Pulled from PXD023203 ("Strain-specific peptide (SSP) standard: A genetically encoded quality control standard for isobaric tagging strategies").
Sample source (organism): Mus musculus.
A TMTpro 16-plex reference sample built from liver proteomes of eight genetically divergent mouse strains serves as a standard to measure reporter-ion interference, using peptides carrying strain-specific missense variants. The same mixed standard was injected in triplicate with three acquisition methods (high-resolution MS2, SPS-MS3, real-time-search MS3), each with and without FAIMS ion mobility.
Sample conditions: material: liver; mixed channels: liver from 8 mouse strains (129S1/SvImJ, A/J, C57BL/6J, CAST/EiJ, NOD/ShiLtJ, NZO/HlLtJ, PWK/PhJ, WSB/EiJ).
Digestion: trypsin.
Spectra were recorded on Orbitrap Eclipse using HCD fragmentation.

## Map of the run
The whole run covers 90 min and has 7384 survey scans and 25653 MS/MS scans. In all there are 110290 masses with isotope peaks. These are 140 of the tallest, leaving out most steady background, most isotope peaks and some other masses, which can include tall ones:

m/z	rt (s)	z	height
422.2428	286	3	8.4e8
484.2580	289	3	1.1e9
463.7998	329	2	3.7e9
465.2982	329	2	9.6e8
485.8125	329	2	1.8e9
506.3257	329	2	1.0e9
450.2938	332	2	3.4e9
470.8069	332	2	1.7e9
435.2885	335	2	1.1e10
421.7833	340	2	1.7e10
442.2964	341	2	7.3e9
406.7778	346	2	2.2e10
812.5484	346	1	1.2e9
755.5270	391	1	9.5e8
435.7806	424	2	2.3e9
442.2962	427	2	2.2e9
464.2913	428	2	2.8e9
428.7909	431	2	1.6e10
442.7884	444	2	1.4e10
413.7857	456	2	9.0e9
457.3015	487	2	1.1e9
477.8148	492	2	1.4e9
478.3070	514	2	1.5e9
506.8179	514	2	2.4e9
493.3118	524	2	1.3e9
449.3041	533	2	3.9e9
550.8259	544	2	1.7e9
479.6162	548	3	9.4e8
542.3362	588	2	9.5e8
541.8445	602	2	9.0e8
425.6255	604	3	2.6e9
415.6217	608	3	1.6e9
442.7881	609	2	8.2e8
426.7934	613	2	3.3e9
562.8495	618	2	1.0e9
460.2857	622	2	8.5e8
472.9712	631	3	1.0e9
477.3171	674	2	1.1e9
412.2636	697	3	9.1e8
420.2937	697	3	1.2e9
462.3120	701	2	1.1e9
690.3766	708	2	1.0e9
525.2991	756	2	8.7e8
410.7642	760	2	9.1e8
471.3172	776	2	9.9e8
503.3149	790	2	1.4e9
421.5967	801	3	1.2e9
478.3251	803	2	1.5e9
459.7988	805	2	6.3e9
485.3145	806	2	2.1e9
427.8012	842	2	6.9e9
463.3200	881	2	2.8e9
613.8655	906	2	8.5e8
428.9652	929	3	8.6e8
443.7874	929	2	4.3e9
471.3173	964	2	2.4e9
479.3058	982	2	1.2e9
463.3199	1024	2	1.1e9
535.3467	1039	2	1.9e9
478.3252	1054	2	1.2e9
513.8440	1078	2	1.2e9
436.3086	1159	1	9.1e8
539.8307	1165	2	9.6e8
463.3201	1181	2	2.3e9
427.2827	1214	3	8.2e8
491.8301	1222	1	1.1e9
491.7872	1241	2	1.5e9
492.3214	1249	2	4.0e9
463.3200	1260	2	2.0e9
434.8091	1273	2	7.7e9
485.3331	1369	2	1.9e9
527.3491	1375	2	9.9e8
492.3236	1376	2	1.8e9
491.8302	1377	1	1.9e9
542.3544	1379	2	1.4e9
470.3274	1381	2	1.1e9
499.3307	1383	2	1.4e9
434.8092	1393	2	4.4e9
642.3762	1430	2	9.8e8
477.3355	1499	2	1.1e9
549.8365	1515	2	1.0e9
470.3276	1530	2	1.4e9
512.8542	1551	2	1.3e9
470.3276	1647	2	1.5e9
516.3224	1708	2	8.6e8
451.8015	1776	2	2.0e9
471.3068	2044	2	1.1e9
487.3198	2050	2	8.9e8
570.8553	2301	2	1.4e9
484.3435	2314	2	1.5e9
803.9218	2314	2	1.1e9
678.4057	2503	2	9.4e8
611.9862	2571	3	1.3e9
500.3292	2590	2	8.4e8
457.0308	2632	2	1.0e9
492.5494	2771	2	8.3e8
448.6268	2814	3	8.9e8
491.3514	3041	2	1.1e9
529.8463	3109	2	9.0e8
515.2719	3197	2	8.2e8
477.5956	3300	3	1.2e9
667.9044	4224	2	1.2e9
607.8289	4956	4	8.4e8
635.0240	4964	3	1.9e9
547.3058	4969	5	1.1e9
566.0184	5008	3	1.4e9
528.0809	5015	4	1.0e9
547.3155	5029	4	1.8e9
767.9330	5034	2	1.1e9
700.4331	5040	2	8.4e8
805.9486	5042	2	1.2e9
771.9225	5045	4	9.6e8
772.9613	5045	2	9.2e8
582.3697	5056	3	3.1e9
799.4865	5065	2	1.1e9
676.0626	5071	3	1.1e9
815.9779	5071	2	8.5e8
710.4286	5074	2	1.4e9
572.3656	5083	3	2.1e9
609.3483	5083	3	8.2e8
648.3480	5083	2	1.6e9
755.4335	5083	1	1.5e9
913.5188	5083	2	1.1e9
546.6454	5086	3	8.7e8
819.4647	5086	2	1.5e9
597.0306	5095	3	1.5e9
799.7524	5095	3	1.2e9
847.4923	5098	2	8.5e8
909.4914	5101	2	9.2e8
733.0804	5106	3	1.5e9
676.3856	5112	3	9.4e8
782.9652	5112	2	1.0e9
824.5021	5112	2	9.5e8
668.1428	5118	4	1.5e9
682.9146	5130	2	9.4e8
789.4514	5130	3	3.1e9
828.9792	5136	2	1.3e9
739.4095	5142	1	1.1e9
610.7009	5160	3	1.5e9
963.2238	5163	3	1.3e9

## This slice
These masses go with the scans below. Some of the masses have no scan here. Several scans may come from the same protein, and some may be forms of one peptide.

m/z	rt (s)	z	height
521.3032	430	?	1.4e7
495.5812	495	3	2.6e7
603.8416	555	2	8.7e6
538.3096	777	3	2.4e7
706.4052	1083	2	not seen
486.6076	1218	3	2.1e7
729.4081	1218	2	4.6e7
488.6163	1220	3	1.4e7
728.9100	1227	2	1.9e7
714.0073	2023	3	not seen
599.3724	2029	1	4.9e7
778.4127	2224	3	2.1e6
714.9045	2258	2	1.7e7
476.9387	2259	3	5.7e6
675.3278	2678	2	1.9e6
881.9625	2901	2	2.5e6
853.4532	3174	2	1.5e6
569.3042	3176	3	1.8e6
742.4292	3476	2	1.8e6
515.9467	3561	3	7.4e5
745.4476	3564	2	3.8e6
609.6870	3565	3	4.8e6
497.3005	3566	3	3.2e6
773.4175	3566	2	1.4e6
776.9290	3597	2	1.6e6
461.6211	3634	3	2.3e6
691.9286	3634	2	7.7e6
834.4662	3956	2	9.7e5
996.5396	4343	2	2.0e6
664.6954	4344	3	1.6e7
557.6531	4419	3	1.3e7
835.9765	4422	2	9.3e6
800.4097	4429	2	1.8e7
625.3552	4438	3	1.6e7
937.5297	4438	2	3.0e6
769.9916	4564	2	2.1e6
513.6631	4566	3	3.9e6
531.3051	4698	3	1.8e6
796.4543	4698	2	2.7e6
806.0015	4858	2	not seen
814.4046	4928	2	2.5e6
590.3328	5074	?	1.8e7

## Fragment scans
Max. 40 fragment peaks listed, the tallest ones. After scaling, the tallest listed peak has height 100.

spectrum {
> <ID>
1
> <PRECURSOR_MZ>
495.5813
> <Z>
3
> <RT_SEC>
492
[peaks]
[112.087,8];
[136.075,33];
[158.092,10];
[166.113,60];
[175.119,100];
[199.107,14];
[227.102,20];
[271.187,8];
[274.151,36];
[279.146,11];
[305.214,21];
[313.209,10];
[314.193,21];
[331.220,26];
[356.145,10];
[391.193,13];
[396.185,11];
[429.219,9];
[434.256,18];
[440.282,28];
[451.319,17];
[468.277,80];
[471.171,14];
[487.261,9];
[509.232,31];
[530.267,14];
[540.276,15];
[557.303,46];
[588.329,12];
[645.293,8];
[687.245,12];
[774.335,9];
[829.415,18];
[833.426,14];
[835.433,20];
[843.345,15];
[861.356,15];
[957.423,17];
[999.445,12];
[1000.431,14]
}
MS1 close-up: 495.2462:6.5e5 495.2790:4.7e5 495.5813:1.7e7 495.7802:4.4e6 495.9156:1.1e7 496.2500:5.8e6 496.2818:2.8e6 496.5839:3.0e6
Candidates, best first:
1. [TMTpro]-YPEEDTDRR - confident
From: Ketohexokinase (Khk, P97328)
Peak identities: 175.119: y(1) | 331.220: y(2) | 166.113: y(2)++ | 274.151: y(4)++ | 396.185: y(6)++ | 509.232: y(8)++ | 468.277: b(1) | 158.092: y(1)-NH3 | 313.209: y(2)-H2O | 314.193: y(2)-NH3 | 429.219: y(3)-NH3 | 530.267: y(4)-NH3 | 645.293: y(5)-NH3 | 774.335: y(6)-NH3 | 999.445: y(8)-H2O | 1000.431: y(8)-NH3 | 440.282: a(1) | 199.107: int(PE-CO) | 227.102: int(PE) | 356.145: int(PEE) | 471.171: int(PEED) | 687.245: int(PEEDTD) | 112.087: R-NH3 immonium | 136.075: Y immonium | 305.214: cleaved tag

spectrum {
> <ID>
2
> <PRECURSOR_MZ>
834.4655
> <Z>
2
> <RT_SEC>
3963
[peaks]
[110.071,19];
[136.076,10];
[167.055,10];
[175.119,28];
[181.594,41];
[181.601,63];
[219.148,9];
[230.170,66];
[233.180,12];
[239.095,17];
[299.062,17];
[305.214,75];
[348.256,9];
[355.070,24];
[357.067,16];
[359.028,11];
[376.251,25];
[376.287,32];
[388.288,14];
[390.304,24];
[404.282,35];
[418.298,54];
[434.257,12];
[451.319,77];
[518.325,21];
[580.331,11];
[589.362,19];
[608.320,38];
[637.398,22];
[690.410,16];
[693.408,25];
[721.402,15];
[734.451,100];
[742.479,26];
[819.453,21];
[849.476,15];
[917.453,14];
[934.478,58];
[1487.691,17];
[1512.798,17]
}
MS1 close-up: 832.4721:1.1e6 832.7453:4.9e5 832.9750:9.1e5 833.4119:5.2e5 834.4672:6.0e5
Candidates, best first:
1. [TMTpro]-VNATEDPWK[TMTpro] - confident
From: S-formylglutathione hydrolase (Esd, Q9R0P3)
Peak identities: 451.319: y(1) | 637.398: y(2) | 734.451: y(3) | 849.476: y(4) | 404.282: b(1) | 518.325: b(2) | 589.362: b(3) | 690.410: b(4) | 819.453: b(5) | 934.478: b(6) | 917.453: b(6)-NH3 | 376.287: a(1) | 305.214: cleaved tag

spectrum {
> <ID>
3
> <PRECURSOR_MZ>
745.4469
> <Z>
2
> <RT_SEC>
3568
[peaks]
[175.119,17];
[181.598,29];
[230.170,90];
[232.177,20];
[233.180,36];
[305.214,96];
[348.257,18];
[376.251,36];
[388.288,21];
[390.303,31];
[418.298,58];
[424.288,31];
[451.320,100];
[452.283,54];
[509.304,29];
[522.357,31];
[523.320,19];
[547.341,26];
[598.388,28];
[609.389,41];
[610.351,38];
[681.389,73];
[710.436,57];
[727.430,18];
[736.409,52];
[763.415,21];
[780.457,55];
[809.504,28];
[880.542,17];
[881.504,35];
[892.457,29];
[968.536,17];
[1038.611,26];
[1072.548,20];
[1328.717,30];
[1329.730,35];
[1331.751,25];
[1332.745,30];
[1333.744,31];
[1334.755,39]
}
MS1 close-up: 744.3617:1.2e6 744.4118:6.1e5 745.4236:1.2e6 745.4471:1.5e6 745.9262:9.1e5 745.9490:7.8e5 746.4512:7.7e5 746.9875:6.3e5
Candidates, best first:
1. [TMTpro]-FGTAVTSAK[TMTpro] - confident
From: Serine hydrolase BPHL (Bphl, Q8R164)
Peak identities: 451.320: y(1) | 522.357: y(2) | 609.389: y(3) | 710.436: y(4) | 809.504: y(5) | 880.542: y(6) | 1038.611: y(8) | 452.283: b(1) | 509.304: b(2) | 610.351: b(3) | 681.389: b(4) | 780.457: b(5) | 881.504: b(6) | 968.536: b(7) | 424.288: a(1) | 305.214: cleaved tag

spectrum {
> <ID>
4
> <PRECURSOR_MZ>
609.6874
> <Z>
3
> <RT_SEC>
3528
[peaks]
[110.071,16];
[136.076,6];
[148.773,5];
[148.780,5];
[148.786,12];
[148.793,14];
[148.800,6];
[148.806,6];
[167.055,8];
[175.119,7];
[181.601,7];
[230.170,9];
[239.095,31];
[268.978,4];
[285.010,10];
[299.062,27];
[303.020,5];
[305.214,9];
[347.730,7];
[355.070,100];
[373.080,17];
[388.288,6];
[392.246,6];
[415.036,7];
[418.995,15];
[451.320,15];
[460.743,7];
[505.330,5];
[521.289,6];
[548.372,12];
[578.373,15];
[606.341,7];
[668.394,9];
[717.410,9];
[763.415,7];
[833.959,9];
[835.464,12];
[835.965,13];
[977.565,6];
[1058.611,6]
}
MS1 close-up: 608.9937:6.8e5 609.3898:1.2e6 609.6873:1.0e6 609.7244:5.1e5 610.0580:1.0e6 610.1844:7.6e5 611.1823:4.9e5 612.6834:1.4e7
Candidates, best first:
1. [TMTpro]-SVDEGLLDSK[TMTpro]R - probable
From: Guanidino acid hydrolase, mitochondrial (Agmat, A2AS89)
Peak identities: 175.119: y(1) | 347.730: y(3)++ | 392.246: b(1) | 606.341: b(3) | 305.214: cleaved tag

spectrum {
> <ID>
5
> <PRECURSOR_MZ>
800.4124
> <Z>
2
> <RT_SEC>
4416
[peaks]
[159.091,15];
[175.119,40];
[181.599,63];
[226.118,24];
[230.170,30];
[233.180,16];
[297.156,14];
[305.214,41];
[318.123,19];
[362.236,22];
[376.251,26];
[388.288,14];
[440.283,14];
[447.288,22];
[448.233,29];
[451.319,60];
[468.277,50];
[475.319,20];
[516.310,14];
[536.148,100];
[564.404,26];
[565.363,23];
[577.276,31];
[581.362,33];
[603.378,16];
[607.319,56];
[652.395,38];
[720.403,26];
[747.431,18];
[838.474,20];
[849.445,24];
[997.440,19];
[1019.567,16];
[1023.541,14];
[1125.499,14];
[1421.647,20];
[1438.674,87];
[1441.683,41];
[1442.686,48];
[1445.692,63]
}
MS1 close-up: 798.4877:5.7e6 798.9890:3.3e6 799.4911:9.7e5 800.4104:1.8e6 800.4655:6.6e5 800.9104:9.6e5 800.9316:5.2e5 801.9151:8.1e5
Candidates, best first:
1. [TMTpro]-GLQGSFEELC[Carbamidomethyl]R - confident
From: Long-chain-fatty-acid--CoA ligase 1 (Acsl1, P41216)
Peak identities: 175.119: y(1) | 448.233: y(3) | 577.276: y(4) | 997.440: y(8) | 1125.499: y(9) | 362.236: b(1) | 475.319: b(2) | 603.378: b(3) | 747.431: b(5) | 1023.541: b(7) | 318.123: y(2)-NH3 | 305.214: cleaved tag
Apparently also in the isolation window: [TMTpro]-AAC[Carbamidomethyl]LESAQEPAGAWSNK[TMTpro], 3+, precursor 800.08. Ions: 447.288: b(2) | 451.319: y(1) | 565.363: y(2) | 607.319: b(3) | 652.395: y(3) | 720.403: b(4) | 838.474: y(4) | 849.445: b(5)

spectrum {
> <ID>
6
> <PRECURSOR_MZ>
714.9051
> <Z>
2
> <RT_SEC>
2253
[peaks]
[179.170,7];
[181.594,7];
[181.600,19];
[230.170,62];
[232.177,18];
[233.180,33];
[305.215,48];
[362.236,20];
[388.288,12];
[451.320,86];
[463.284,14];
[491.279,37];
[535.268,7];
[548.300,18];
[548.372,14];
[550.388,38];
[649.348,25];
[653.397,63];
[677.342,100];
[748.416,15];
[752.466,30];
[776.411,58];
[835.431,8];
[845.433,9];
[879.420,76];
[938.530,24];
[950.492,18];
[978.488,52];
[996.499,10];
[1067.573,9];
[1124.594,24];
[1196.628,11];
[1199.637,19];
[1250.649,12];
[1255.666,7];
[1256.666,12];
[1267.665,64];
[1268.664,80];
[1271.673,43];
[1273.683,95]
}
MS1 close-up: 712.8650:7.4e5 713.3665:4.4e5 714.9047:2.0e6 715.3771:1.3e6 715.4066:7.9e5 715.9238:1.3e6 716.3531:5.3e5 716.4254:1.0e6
Candidates, best first:
1. [TMTpro]-GEGEVCVK[TMTpro] - confident
From: Long-chain-fatty-acid--CoA ligase 1 (Acsl1, P41216)
Peak identities: 451.320: y(1) | 550.388: y(2) | 653.397: y(3) | 752.466: y(4) | 938.530: y(6) | 1067.573: y(7) | 362.236: b(1) | 491.279: b(2) | 548.300: b(3) | 677.342: b(4) | 776.411: b(5) | 879.420: b(6) | 978.488: b(7) | 463.284: a(2) | 649.348: a(4) | 748.416: a(5) | 950.492: a(7) | 305.215: cleaved tag

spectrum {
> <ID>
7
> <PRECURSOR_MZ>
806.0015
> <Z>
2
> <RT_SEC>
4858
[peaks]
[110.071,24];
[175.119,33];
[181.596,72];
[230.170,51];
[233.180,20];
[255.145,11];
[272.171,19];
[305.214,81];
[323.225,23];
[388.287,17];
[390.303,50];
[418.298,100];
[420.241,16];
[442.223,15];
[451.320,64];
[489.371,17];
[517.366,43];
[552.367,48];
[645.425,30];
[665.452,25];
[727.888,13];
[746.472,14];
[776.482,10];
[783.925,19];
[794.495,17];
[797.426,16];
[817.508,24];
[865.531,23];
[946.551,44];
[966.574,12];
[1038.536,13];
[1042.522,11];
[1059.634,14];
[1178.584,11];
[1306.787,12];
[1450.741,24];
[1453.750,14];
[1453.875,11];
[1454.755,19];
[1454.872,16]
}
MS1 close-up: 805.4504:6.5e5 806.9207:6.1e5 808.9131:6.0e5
Candidates, best first:
1. [TMTpro]-LVQTAELTK[TMTpro] - confident
From: Glia maturation factor beta (Gmfb, Q9CQI3) (or a close relative)
Peak identities: 451.320: y(1) | 552.367: y(2) | 665.452: y(3) | 794.495: y(4) | 865.531: y(5) | 966.574: y(6) | 418.298: b(1) | 517.366: b(2) | 645.425: b(3) | 746.472: b(4) | 817.508: b(5) | 946.551: b(6) | 1059.634: b(7) | 776.482: y(4)-H2O | 390.303: a(1) | 489.371: a(2) | 305.214: cleaved tag

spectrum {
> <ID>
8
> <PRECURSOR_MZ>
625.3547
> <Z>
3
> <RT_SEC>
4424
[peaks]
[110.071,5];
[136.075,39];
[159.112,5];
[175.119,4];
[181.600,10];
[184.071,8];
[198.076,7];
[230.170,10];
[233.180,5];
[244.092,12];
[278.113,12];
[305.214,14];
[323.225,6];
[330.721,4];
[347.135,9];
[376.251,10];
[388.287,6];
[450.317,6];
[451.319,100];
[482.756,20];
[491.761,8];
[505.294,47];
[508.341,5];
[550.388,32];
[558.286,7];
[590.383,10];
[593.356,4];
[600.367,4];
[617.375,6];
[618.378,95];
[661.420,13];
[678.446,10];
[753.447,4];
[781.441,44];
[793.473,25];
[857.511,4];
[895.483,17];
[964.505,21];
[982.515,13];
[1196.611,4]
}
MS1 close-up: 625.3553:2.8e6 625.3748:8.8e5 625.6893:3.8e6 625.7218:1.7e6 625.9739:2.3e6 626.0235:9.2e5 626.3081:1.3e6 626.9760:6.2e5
Candidates, best first:
1. [TMTpro]-AEIYNSVDQVK[TMTpro] - confident
From: 17-beta-hydroxysteroid dehydrogenase 13 (Hsd17b13, Q8VCR2)
Peak identities: 451.319: y(1) | 550.388: y(2) | 678.446: y(3) | 793.473: y(4) | 376.251: b(1) | 505.294: b(2) | 618.378: b(3) | 781.441: b(4) | 895.483: b(5) | 982.515: b(6) | 1196.611: b(8) | 661.420: y(3)-NH3 | 600.367: b(3)-H2O | 964.505: b(6)-H2O | 590.383: a(3) | 753.447: a(4) | 244.092: int(DQ) | 278.113: int(YN) | 136.075: Y immonium | 305.214: cleaved tag

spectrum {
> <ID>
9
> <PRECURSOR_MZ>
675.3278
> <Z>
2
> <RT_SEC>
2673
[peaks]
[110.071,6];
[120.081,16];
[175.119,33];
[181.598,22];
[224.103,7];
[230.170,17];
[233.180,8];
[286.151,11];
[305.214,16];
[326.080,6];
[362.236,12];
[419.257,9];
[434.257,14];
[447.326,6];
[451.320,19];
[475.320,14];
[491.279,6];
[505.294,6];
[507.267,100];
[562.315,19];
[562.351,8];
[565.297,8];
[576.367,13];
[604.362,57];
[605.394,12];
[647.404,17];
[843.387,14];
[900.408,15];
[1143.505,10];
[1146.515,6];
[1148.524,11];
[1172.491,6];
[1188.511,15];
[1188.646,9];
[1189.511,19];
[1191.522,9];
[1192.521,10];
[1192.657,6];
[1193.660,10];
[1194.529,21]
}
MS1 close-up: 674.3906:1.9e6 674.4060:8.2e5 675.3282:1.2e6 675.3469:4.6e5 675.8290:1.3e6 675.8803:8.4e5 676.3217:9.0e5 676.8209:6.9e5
Candidates, best first:
1. [TMTpro]-T[Formyl]MYDGFQR - probable
From: Long-chain-fatty-acid--CoA ligase 1 (Acsl1, P41216)
Peak identities: 175.119: y(1) | 507.267: y(4) | 434.257: b(1) | 565.297: b(2) | 843.387: b(4) | 900.408: b(5) | 286.151: y(2)-NH3 | 120.081: F immonium | 305.214: cleaved tag

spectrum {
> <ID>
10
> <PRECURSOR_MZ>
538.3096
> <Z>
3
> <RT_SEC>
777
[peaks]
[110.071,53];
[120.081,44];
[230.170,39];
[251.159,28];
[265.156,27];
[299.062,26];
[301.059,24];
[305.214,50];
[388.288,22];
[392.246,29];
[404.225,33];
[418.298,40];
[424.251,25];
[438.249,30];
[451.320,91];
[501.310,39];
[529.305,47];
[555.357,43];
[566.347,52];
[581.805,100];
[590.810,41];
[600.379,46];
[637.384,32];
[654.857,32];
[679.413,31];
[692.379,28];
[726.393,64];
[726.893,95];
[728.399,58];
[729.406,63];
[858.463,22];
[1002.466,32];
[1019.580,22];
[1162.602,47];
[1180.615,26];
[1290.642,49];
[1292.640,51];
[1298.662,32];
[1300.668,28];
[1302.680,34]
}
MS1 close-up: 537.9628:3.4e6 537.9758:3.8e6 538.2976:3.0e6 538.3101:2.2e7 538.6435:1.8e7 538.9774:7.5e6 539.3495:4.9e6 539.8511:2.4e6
Candidates, best first:
1. [TMTpro]-RGVEETADK[TMTpro] - confident
From: 17-beta-hydroxysteroid dehydrogenase 13 (Hsd17b13, Q8VCR2)
Peak identities: 451.320: y(1) | 566.347: y(2) | 637.384: y(3) | 438.249: b(5)++ | 1162.602: b(8) | 581.805: b(8)++ | 501.310: b(2)-NH3 | 251.159: b(2)-NH3++ | 600.379: b(3)-NH3 | 858.463: b(5)-NH3 | 305.214: cleaved tag

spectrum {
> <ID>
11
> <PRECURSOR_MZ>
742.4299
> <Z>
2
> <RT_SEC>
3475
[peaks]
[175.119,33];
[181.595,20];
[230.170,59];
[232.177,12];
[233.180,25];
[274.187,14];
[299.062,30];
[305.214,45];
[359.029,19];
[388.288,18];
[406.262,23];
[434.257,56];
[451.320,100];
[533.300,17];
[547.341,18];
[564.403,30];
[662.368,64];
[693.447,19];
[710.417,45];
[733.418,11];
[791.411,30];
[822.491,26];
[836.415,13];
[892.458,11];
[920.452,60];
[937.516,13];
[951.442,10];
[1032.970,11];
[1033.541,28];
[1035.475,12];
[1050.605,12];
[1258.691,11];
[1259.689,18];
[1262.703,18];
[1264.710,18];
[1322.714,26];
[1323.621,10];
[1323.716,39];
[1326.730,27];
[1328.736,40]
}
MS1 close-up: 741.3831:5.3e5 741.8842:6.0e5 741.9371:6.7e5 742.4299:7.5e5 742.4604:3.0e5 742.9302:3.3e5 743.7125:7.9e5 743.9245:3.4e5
Candidates, best first:
1. [TMTpro]-ELDEEIK[TMTpro] - possible
2. [TMTpro]-EIDEELK[TMTpro] - possible
Leucine and isoleucine cannot be told apart here.
From: N-myc-interactor (Nmi, O35309)
Peak identities, taking the likeliest candidate: 451.320: y(1) | 564.403: y(2) | 693.447: y(3) | 822.491: y(4) | 937.516: y(5) | 1050.605: y(6) | 434.257: b(1) | 547.341: b(2) | 662.368: b(3) | 791.411: b(4) | 920.452: b(5) | 1033.541: b(6) | 406.262: a(1) | 892.458: a(5) | 733.418: p-H2O++ | 305.214: cleaved tag

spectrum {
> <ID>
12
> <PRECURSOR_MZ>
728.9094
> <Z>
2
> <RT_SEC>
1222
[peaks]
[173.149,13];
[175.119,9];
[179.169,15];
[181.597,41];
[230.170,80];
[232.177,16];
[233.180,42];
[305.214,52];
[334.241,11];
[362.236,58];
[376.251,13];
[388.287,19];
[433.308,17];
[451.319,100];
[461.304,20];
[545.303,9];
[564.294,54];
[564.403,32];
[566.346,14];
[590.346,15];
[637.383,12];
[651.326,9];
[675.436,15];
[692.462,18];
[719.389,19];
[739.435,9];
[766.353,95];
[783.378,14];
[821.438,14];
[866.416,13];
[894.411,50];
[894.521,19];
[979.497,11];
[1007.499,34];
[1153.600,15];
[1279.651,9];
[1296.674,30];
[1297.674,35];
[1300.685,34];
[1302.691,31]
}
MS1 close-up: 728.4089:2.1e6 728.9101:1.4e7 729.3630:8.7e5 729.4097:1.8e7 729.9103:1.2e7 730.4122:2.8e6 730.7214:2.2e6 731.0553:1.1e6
Compared with scan 10, this peptide measures about 156.10 Da lighter. Shared peaks include that scan's y(1), y(2) and y(3).
Candidates, best first:
1. [TMTpro]-GVEETADK[TMTpro] - confident
From: 17-beta-hydroxysteroid dehydrogenase 13 (Hsd17b13, Q8VCR2)
Peak identities: 451.319: y(1) | 566.346: y(2) | 637.383: y(3) | 362.236: b(1) | 461.304: b(2) | 590.346: b(3) | 719.389: b(4) | 979.497: y(6)-NH3 | 334.241: a(1) | 433.308: a(2) | 305.214: cleaved tag

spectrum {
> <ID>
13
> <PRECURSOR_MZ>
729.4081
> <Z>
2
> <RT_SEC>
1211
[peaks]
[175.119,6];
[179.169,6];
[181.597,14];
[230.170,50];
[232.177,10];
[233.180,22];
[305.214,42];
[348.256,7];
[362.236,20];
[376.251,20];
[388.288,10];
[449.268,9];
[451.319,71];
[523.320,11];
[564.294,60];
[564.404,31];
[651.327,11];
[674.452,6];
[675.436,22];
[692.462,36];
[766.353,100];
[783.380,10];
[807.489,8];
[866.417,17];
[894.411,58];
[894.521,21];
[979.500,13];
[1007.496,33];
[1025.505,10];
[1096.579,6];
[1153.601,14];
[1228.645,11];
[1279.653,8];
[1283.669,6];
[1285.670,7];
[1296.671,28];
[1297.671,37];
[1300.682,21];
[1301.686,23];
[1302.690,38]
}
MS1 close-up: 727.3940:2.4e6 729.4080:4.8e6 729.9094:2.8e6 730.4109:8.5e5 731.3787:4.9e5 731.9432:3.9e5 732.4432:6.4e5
Candidates, best first:
1. [TMTpro]-GSDSDQLK[TMTpro] - confident
From: Electron transfer flavoprotein-ubiquinone oxidoreductase, mitochondrial (Etfdh, Q921G7)
Peak identities: 451.319: y(1) | 564.404: y(2) | 692.462: y(3) | 807.489: y(4) | 894.521: y(5) | 1096.579: y(7) | 362.236: b(1) | 449.268: b(2) | 564.294: b(3) | 651.327: b(4) | 766.353: b(5) | 894.411: b(6) | 1007.496: b(7) | 674.452: y(3)-H2O | 675.436: y(3)-NH3 | 866.417: a(6) | 979.500: a(7) | 305.214: cleaved tag

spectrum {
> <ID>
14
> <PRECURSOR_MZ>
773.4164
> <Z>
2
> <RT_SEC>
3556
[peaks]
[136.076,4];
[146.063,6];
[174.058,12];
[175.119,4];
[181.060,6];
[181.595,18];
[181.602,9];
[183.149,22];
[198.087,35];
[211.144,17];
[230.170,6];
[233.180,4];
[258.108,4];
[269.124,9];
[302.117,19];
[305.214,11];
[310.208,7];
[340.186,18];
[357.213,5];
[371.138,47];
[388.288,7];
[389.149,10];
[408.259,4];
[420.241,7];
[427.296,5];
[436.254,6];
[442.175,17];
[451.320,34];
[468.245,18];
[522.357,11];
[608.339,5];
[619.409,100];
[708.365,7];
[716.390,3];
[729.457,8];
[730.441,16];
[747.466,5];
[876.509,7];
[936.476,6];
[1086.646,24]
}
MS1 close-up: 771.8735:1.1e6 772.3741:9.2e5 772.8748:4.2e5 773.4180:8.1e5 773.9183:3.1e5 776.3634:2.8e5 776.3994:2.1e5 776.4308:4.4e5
Candidates, best first:
1. [Acetyl]-MQSAPLEQPAK[TMTpro] - confident
From: Deoxynucleoside triphosphate triphosphohydrolase SAMHD1 (Samhd1, Q60710)
Peak identities: 451.320: y(1) | 522.357: y(2) | 619.409: y(3) | 747.466: y(4) | 876.509: y(5) | 1086.646: y(7) | 174.058: b(1) | 302.117: b(2) | 389.149: b(3) | 729.457: y(4)-H2O | 730.441: y(4)-NH3 | 371.138: b(3)-H2O | 442.175: b(4)-H2O | 146.063: a(1) | 183.149: int(PL-CO) | 211.144: int(PL) | 258.108: int(EQ) | 340.186: int(PLE) | 468.245: int(PLEQ) | 305.214: cleaved tag

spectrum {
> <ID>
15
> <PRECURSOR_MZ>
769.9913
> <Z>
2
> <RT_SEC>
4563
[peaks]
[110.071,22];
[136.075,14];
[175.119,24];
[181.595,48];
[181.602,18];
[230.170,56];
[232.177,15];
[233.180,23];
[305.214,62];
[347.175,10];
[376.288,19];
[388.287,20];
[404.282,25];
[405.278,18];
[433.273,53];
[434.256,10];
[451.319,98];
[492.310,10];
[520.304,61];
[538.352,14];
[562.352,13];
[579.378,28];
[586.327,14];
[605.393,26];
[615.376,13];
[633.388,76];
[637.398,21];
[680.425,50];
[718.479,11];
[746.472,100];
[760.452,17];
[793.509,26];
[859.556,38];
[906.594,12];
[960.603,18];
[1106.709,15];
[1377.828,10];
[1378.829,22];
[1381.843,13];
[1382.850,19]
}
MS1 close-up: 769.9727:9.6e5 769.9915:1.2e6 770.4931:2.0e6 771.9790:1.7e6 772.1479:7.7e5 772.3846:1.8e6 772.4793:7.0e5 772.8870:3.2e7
Candidates, best first:
1. [TMTpro]-QSLLLTQK[TMTpro] - confident
From: 5-formyltetrahydrofolate cyclo-ligase (Mthfs, Q9D110)
Peak identities: 451.319: y(1) | 579.378: y(2) | 680.425: y(3) | 793.509: y(4) | 906.594: y(5) | 1106.709: y(7) | 433.273: b(1) | 520.304: b(2) | 633.388: b(3) | 746.472: b(4) | 859.556: b(5) | 960.603: b(6) | 562.352: y(2)-NH3 | 615.376: b(3)-H2O | 405.278: a(1) | 492.310: a(2) | 605.393: a(3) | 718.479: a(4) | 305.214: cleaved tag

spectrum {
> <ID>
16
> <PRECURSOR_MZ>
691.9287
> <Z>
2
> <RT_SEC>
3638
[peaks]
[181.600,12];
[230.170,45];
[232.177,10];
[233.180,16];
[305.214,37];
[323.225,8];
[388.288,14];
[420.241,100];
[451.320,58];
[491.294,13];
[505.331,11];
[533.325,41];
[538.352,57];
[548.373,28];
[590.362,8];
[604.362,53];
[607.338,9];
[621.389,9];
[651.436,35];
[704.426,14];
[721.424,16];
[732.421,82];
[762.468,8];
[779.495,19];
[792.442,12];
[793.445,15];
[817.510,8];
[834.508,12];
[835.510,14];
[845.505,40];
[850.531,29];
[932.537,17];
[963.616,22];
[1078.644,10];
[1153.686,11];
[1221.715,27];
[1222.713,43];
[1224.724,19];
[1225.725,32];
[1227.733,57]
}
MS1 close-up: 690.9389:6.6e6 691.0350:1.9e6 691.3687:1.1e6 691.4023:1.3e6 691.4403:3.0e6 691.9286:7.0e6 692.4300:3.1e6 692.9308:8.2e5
Candidates, best first:
1. [TMTpro]-DIAQLSK[TMTpro] - confident
From: Regulator of microtubule dynamics protein 1 (Rmdn1, Q9DCV4)
Peak identities: 451.320: y(1) | 538.352: y(2) | 651.436: y(3) | 779.495: y(4) | 850.531: y(5) | 963.616: y(6) | 420.241: b(1) | 533.325: b(2) | 604.362: b(3) | 732.421: b(4) | 845.505: b(5) | 932.537: b(6) | 762.468: y(4)-NH3 | 505.331: a(2) | 704.426: a(4) | 817.510: a(5) | 305.214: cleaved tag

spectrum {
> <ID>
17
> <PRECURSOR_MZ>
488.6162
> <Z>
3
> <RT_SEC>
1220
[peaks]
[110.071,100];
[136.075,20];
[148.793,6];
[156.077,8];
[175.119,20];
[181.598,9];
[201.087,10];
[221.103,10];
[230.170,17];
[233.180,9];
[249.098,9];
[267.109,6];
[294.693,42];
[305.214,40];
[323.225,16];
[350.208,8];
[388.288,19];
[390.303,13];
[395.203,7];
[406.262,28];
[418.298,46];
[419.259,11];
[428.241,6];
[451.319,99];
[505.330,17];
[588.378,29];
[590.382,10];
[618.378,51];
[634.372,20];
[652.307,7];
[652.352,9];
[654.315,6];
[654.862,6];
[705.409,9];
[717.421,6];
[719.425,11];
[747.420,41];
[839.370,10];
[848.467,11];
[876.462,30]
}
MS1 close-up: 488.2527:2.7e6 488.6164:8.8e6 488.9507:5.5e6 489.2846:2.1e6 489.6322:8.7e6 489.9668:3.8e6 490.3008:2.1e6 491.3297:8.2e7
Candidates, best first:
1. [TMTpro]-LAEEEHK[TMTpro] - confident
From: Peptidyl-prolyl cis-trans isomerase FKBP4 (Fkbp4, P30416)
Peak identities: 451.319: y(1) | 588.378: y(2) | 294.693: y(2)++ | 717.421: y(3) | 418.298: b(1) | 618.378: b(3) | 747.420: b(4) | 876.462: b(5) | 350.208: y(3)-H2O++ | 390.303: a(1) | 590.382: a(3) | 719.425: a(4) | 848.467: a(5) | 201.087: int(AE) | 249.098: int(EH-H2O) | 267.109: int(EH) | 110.071: H immonium | 305.214: cleaved tag

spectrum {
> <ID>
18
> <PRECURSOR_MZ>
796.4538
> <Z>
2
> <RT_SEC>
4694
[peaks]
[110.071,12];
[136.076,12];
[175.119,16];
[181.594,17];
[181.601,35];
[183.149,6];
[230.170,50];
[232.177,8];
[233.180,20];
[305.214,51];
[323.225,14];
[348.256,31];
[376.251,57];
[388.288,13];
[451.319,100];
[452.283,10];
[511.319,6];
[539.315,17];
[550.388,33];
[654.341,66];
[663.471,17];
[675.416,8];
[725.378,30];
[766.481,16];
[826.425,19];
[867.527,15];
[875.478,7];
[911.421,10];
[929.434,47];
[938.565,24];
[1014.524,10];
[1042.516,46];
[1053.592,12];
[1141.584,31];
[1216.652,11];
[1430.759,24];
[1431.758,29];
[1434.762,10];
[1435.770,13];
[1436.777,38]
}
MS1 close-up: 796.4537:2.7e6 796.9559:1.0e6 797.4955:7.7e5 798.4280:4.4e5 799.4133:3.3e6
Candidates, best first:
1. [TMTpro]-AYDATCLVK[TMTpro] - confident
From: S-formylglutathione hydrolase (Esd, Q9R0P3)
Peak identities: 451.319: y(1) | 550.388: y(2) | 663.471: y(3) | 766.481: y(4) | 867.527: y(5) | 938.565: y(6) | 1053.592: y(7) | 1216.652: y(8) | 376.251: b(1) | 539.315: b(2) | 654.341: b(3) | 725.378: b(4) | 826.425: b(5) | 929.434: b(6) | 1042.516: b(7) | 1141.584: b(8) | 911.421: b(6)-H2O | 348.256: a(1) | 511.319: a(2) | 1014.524: a(7) | 136.076: Y immonium | 305.214: cleaved tag

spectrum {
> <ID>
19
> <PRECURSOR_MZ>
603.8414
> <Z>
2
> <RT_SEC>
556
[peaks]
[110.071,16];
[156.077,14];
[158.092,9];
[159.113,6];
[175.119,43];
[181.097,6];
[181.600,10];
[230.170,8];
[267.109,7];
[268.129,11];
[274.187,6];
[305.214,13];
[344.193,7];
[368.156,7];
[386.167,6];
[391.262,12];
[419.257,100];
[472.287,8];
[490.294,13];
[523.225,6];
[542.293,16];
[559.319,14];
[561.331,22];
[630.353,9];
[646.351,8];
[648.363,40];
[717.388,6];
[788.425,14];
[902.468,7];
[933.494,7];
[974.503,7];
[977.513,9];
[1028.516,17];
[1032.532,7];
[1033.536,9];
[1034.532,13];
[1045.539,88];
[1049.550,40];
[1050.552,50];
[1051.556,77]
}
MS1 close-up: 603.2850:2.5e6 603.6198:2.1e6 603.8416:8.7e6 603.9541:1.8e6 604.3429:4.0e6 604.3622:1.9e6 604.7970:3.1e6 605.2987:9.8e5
Candidates, best first:
1. [TMTpro]-NAASPTSVR - confident
From: Sideroflexin-2 (Sfxn2, Q925N2)
Peak identities: 175.119: y(1) | 274.187: y(2) | 559.319: y(5) | 646.351: y(6) | 717.388: y(7) | 788.425: y(8) | 419.257: b(1) | 490.294: b(2) | 561.331: b(3) | 648.363: b(4) | 933.494: b(7) | 158.092: y(1)-NH3 | 344.193: y(3)-NH3 | 542.293: y(5)-NH3 | 472.287: b(2)-H2O | 630.353: b(4)-H2O | 391.262: a(1) | 305.214: cleaved tag

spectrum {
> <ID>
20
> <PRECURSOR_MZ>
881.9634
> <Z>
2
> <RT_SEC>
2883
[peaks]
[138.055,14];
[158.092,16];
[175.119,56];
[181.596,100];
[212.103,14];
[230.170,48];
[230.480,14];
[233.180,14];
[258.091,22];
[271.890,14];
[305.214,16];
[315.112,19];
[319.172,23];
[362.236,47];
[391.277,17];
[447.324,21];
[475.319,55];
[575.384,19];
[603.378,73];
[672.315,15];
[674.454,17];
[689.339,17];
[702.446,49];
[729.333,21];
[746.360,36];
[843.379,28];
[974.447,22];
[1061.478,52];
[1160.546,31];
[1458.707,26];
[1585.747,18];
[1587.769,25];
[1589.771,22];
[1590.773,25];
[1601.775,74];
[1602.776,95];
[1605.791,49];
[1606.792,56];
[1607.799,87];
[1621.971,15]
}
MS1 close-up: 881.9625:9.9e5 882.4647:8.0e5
Candidates, best first:
1. [TMTpro]-GIQVSNNGPC[Carbamidomethyl]LGSR - confident
From: Long-chain-fatty-acid--CoA ligase 1 (Acsl1, P41216)
Peak identities: 175.119: y(1) | 319.172: y(3) | 689.339: y(6) | 746.360: y(7) | 974.447: y(9) | 1061.478: y(10) | 1160.546: y(11) | 362.236: b(1) | 475.319: b(2) | 603.378: b(3) | 702.446: b(4) | 158.092: y(1)-NH3 | 672.315: y(6)-NH3 | 729.333: y(7)-NH3 | 843.379: y(8)-NH3 | 447.324: a(2) | 575.384: a(3) | 674.454: a(4) | 258.091: int(PC[Carbamidomethyl]) | 315.112: int(GPC[Carbamidomethyl]) | 305.214: cleaved tag

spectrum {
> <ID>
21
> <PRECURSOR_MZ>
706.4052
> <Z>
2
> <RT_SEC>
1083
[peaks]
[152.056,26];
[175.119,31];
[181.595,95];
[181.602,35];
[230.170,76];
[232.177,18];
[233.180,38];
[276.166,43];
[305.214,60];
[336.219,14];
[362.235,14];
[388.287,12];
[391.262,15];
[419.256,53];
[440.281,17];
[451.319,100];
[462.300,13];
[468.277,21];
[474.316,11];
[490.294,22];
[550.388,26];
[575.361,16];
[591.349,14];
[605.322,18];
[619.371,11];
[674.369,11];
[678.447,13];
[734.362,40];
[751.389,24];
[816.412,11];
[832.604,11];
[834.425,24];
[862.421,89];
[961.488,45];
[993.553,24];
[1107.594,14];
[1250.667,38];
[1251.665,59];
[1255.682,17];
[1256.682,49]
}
Candidates, best first:
1. [TMTpro]-NAS[Formyl]EQVK[TMTpro] - probable
From: Ketohexokinase (Khk, P97328)
Peak identities: 451.319: y(1) | 550.388: y(2) | 678.447: y(3) | 993.553: y(6) | 419.256: b(1) | 490.294: b(2) | 605.322: b(3) | 734.362: b(4) | 862.421: b(5) | 961.488: b(6) | 391.262: a(1) | 462.300: a(2) | 834.425: a(5) | 305.214: cleaved tag

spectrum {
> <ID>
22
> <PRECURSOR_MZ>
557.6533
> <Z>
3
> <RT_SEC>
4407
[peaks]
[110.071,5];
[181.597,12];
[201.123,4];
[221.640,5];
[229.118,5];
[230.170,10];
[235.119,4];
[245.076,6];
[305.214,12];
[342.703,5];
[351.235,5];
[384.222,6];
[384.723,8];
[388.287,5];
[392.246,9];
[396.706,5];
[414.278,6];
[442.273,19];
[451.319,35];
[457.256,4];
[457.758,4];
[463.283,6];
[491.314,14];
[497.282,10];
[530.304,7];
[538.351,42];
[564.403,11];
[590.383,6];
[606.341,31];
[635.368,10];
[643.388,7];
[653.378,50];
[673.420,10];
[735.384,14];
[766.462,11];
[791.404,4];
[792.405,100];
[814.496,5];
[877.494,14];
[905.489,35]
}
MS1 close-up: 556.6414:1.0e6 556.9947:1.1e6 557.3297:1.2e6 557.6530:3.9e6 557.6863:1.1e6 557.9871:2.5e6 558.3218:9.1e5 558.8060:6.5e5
Candidates, best first:
1. [TMTpro]-SVDEGLLDSK[TMTpro] - confident
From: Guanidino acid hydrolase, mitochondrial (Agmat, A2AS89)
Peak identities: 451.319: y(1) | 538.351: y(2) | 653.378: y(3) | 766.462: y(4) | 392.246: b(1) | 491.314: b(2) | 606.341: b(3) | 735.384: b(4) | 792.405: b(5) | 905.489: b(6) | 635.368: y(3)-H2O | 877.494: a(6) | 201.123: int(LD-CO) | 229.118: int(LD) | 245.076: int(DE) | 305.214: cleaved tag

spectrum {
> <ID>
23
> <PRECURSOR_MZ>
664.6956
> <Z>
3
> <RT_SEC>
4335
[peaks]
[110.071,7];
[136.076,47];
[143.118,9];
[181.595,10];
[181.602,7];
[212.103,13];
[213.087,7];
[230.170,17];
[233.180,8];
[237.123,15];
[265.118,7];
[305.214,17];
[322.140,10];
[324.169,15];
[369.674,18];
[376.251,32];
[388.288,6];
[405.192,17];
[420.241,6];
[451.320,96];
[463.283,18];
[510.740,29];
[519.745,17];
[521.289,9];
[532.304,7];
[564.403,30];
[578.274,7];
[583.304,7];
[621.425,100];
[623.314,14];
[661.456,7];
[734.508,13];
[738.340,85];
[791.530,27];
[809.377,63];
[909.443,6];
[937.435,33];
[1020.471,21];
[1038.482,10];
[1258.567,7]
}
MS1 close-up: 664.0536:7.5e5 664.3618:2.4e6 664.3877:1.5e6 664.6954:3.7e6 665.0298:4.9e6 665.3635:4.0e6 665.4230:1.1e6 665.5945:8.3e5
Candidates, best first:
1. [TMTpro]-ASC[Carbamidomethyl]DAQTYGIGLK[TMTpro] - confident
From: Electron transfer flavoprotein-ubiquinone oxidoreductase, mitochondrial (Etfdh, Q921G7)
Peak identities: 451.320: y(1) | 564.403: y(2) | 621.425: y(3) | 734.508: y(4) | 791.530: y(5) | 376.251: b(1) | 463.283: b(2) | 623.314: b(3) | 738.340: b(4) | 809.377: b(5) | 937.435: b(6) | 1038.482: b(7) | 1258.567: b(9) | 1020.471: b(7)-H2O | 909.443: a(6) | 237.123: int(TY-CO) | 265.118: int(TY) | 322.140: int(TYG) | 136.076: Y immonium | 305.214: cleaved tag

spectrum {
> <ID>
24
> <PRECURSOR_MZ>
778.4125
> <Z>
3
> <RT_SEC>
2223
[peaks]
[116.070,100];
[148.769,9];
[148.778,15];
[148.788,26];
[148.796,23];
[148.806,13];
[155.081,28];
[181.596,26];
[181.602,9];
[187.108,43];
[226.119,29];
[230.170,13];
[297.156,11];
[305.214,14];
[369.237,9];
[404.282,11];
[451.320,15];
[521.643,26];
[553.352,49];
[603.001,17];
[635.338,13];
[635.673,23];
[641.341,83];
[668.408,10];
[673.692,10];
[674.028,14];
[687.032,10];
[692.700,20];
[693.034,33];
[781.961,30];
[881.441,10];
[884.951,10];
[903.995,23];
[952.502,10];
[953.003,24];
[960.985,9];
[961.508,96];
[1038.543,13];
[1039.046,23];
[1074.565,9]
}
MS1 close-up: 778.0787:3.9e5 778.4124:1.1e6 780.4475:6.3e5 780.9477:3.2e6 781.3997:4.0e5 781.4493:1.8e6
Candidates, best first:
1. [TMTpro]-RK[TMTpro]PDQTLDEDDPGAAP - probable
From: Basigin (Bsg, P18572)
Peak identities: 116.070: y(1) | 187.108: y(2) | 553.352: b(4)++ | 781.961: b(8)++ | 903.995: b(10)++ | 961.508: b(11)++ | 1038.543: b(13)++ | 297.156: y(4)-H2O | 952.502: b(11)-H2O++ | 953.003: b(11)-NH3++ | 155.081: int(PG) | 226.119: int(PGA) | 305.214: cleaved tag | 1039.046: b(13)++ isotope

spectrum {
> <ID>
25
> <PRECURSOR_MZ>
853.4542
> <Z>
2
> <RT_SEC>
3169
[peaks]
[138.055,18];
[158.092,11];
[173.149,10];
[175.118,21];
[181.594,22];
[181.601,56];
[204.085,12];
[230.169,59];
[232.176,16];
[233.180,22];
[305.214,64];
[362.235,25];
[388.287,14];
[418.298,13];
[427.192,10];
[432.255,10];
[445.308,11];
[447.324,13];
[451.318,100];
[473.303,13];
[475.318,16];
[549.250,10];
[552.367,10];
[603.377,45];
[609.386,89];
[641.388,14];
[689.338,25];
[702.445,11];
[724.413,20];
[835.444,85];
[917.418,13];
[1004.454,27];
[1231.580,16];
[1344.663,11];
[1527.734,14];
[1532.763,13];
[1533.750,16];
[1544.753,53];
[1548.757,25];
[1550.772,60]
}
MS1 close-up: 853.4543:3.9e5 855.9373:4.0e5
Against scan 20, the neutral mass is about 57.02 Da lighter. Shared peaks include that scan's b(1), b(2), b(3), b(4) and y(1). Shifted by that mass: that scan's y(7) to 689.338, y(9) to 917.418, y(10) to 1004.454.
Candidates, best first:
1. [TMTpro]-GIQVSNNGPCLGSR - confident
From: Long-chain-fatty-acid--CoA ligase 1 (Acsl1, P41216)
Peak identities: 175.118: y(1) | 432.255: y(4) | 689.338: y(7) | 917.418: y(9) | 1004.454: y(10) | 1231.580: y(12) | 1344.663: y(13) | 362.235: b(1) | 475.318: b(2) | 603.377: b(3) | 702.445: b(4) | 158.092: y(1)-NH3 | 447.324: a(2) | 305.214: cleaved tag

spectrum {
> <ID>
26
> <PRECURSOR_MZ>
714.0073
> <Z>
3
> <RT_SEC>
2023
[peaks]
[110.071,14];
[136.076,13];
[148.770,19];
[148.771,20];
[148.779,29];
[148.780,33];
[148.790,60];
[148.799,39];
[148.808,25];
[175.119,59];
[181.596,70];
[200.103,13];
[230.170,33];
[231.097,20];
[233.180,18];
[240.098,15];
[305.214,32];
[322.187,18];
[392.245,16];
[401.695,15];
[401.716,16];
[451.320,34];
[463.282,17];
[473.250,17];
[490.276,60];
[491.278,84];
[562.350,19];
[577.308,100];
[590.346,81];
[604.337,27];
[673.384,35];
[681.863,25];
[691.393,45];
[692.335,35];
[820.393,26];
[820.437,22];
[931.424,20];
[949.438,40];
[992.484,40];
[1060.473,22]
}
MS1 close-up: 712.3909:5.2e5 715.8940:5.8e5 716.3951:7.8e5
Candidates, best first:
1. [TMTpro]-GEVTEGDAQEQDSPAFR - confident
From: Translation initiation factor eIF2 assembly protein (Cdc123, Q8CII2)
Peak identities: 175.119: y(1) | 322.187: y(2) | 490.276: y(4) | 577.308: y(5) | 692.335: y(6) | 820.393: y(7) | 949.438: y(8) | 491.278: b(2) | 590.346: b(3) | 691.393: b(4) | 820.437: b(5) | 992.484: b(7) | 473.250: y(4)-NH3 | 401.695: y(7)-H2O++ | 931.424: y(8)-H2O | 1060.473: y(9)-NH3 | 673.384: b(4)-H2O | 463.282: a(2) | 562.350: a(3) | 200.103: int(AQ) | 231.097: int(TE) | 305.214: cleaved tag

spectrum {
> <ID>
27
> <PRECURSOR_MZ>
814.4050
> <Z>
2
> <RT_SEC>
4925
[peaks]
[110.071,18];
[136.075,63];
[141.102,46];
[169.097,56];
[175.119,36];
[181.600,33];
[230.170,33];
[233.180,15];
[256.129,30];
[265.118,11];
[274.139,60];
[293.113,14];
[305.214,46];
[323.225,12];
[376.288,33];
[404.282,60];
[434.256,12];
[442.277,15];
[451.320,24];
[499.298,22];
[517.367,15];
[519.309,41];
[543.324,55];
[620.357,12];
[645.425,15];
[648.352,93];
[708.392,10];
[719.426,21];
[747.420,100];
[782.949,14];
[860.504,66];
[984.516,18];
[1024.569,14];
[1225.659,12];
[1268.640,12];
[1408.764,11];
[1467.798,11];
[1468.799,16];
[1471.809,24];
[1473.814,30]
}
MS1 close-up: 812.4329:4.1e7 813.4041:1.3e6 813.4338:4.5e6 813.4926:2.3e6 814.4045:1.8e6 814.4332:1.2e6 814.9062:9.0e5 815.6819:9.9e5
Candidates, best first:
1. [TMTpro]-VDEVLYEDSPAS - confident
From: 5-formyltetrahydrofolate cyclo-ligase (Mthfs, Q9D110)
Peak identities: 274.139: y(3) | 404.282: b(1) | 519.309: b(2) | 648.352: b(3) | 747.420: b(4) | 860.504: b(5) | 256.129: y(3)-H2O | 376.288: a(1) | 620.357: a(3) | 719.426: a(4) | 141.102: int(PA-CO) | 169.097: int(PA) | 265.118: int(YE-CO) | 293.113: int(YE) | 136.075: Y immonium | 305.214: cleaved tag

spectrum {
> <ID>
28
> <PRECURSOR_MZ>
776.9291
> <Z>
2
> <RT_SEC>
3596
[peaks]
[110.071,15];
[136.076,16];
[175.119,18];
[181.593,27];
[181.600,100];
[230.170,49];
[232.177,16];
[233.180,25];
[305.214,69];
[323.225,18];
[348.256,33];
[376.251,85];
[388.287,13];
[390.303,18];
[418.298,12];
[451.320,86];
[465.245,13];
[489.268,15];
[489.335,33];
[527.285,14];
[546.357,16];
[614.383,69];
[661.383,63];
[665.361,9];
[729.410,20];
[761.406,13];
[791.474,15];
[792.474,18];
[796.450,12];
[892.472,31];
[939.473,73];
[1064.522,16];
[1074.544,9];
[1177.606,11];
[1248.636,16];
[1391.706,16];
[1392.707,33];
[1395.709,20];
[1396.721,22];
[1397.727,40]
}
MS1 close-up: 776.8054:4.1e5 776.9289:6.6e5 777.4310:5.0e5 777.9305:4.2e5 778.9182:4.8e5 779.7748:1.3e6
Candidates, best first:
1. [TMTpro]-ALGDYDYK[TMTpro] - confident
From: Protein phosphatase 1B (Ppm1b, P36993)
Peak identities: 451.320: y(1) | 614.383: y(2) | 729.410: y(3) | 892.472: y(4) | 1064.522: y(6) | 1177.606: y(7) | 376.251: b(1) | 489.335: b(2) | 546.357: b(3) | 661.383: b(4) | 939.473: b(6) | 348.256: a(1) | 136.076: Y immonium | 305.214: cleaved tag

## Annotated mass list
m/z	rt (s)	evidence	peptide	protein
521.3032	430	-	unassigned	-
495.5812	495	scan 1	[TMTpro]-YPEEDTDRR	Khk
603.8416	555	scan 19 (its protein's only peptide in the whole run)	[TMTpro]-NAASPTSVR	Sfxn2 (rests on one peptide)
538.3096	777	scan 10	[TMTpro]-RGVEETADK[TMTpro]	Hsd17b13
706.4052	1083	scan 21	[TMTpro]-NAS[Formyl]EQVK[TMTpro]	Khk
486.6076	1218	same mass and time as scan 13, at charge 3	[TMTpro]-GSDSDQLK[TMTpro]	Etfdh
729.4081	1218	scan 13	[TMTpro]-GSDSDQLK[TMTpro]	Etfdh
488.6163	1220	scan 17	[TMTpro]-LAEEEHK[TMTpro]	Fkbp4
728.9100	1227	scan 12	[TMTpro]-GVEETADK[TMTpro]	Hsd17b13
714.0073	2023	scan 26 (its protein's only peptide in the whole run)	[TMTpro]-GEVTEGDAQEQDSPAFR	Cdc123 (rests on one peptide)
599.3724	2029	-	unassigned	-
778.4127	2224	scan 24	[TMTpro]-RK[TMTpro]PDQTLDEDDPGAAP	Bsg
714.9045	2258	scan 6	[TMTpro]-GEGEVCVK[TMTpro]	Acsl1
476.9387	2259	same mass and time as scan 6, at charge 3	[TMTpro]-GEGEVCVK[TMTpro]	Acsl1
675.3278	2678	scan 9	[TMTpro]-T[Formyl]MYDGFQR	Acsl1
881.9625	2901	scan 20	[TMTpro]-GIQVSNNGPC[Carbamidomethyl]LGSR	Acsl1
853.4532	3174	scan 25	[TMTpro]-GIQVSNNGPCLGSR	Acsl1
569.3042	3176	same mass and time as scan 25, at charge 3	[TMTpro]-GIQVSNNGPCLGSR	Acsl1
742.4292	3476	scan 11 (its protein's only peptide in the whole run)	[TMTpro]-ELDEEIK[TMTpro] (I or L uncertain)	Nmi (rests on one peptide)
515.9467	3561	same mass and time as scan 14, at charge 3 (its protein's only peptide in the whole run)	[Acetyl]-MQSAPLEQPAK[TMTpro]	Samhd1 (rests on one peptide)
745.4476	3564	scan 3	[TMTpro]-FGTAVTSAK[TMTpro]	Bphl
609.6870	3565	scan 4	[TMTpro]-SVDEGLLDSK[TMTpro]R	Agmat
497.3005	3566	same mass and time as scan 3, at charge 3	[TMTpro]-FGTAVTSAK[TMTpro]	Bphl
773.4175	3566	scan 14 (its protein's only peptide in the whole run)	[Acetyl]-MQSAPLEQPAK[TMTpro]	Samhd1 (rests on one peptide)
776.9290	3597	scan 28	[TMTpro]-ALGDYDYK[TMTpro]	Ppm1b
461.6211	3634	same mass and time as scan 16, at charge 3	[TMTpro]-DIAQLSK[TMTpro]	Rmdn1
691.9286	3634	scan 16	[TMTpro]-DIAQLSK[TMTpro]	Rmdn1
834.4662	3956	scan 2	[TMTpro]-VNATEDPWK[TMTpro]	Esd
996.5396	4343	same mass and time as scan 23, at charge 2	[TMTpro]-ASC[Carbamidomethyl]DAQTYGIGLK[TMTpro]	Etfdh
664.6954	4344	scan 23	[TMTpro]-ASC[Carbamidomethyl]DAQTYGIGLK[TMTpro]	Etfdh
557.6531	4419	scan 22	[TMTpro]-SVDEGLLDSK[TMTpro]	Agmat
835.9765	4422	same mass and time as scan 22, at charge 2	[TMTpro]-SVDEGLLDSK[TMTpro]	Agmat
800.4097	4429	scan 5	[TMTpro]-GLQGSFEELC[Carbamidomethyl]R	Acsl1
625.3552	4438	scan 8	[TMTpro]-AEIYNSVDQVK[TMTpro]	Hsd17b13
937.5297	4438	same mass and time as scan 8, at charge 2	[TMTpro]-AEIYNSVDQVK[TMTpro]	Hsd17b13
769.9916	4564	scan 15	[TMTpro]-QSLLLTQK[TMTpro]	Mthfs
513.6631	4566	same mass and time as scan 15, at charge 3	[TMTpro]-QSLLLTQK[TMTpro]	Mthfs
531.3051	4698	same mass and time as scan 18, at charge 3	[TMTpro]-AYDATCLVK[TMTpro]	Esd
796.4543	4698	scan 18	[TMTpro]-AYDATCLVK[TMTpro]	Esd
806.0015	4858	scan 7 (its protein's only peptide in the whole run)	[TMTpro]-LVQTAELTK[TMTpro]	Gmfb (or a close relative) (rests on one peptide)
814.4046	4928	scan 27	[TMTpro]-VDEVLYEDSPAS	Mthfs
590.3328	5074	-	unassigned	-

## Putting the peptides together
- Scans 1 and 21: 2 peptides of Ketohexokinase (Khk, P97328). These scans cover residues 23-31 and 142-148 of its 298 residues.
- Scans 2 and 18: 2 peptides of S-formylglutathione hydrolase (Esd, Q9R0P3). These scans cover residues 107-115 and 201-209 of its 282 residues.
- Scans 4 and 22: 2 peptides of Guanidino acid hydrolase, mitochondrial (Agmat, A2AS89). These scans cover residues 214-224 of its 358 residues.
- Scans 5, 6, 9, 20 and 25: 4 peptides of Long-chain-fatty-acid--CoA ligase 1 (Acsl1, P41216). These scans cover residues 92-113, 505-512 and 617-627 of its 699 residues.
- Scans 8, 10 and 12: 3 peptides of 17-beta-hydroxysteroid dehydrogenase 13 (Hsd17b13, Q8VCR2). These scans cover residues 71-79 and 98-108 of its 304 residues.
- Scans 13 and 23: 2 peptides of Electron transfer flavoprotein-ubiquinone oxidoreductase, mitochondrial (Etfdh, Q921G7). These scans cover residues 263-275 and 489-496 of its 616 residues.
- Scans 15 and 27: 2 peptides of 5-formyltetrahydrofolate cyclo-ligase (Mthfs, Q9D110). These scans cover residues 32-39 and 192-203 of its 203 residues.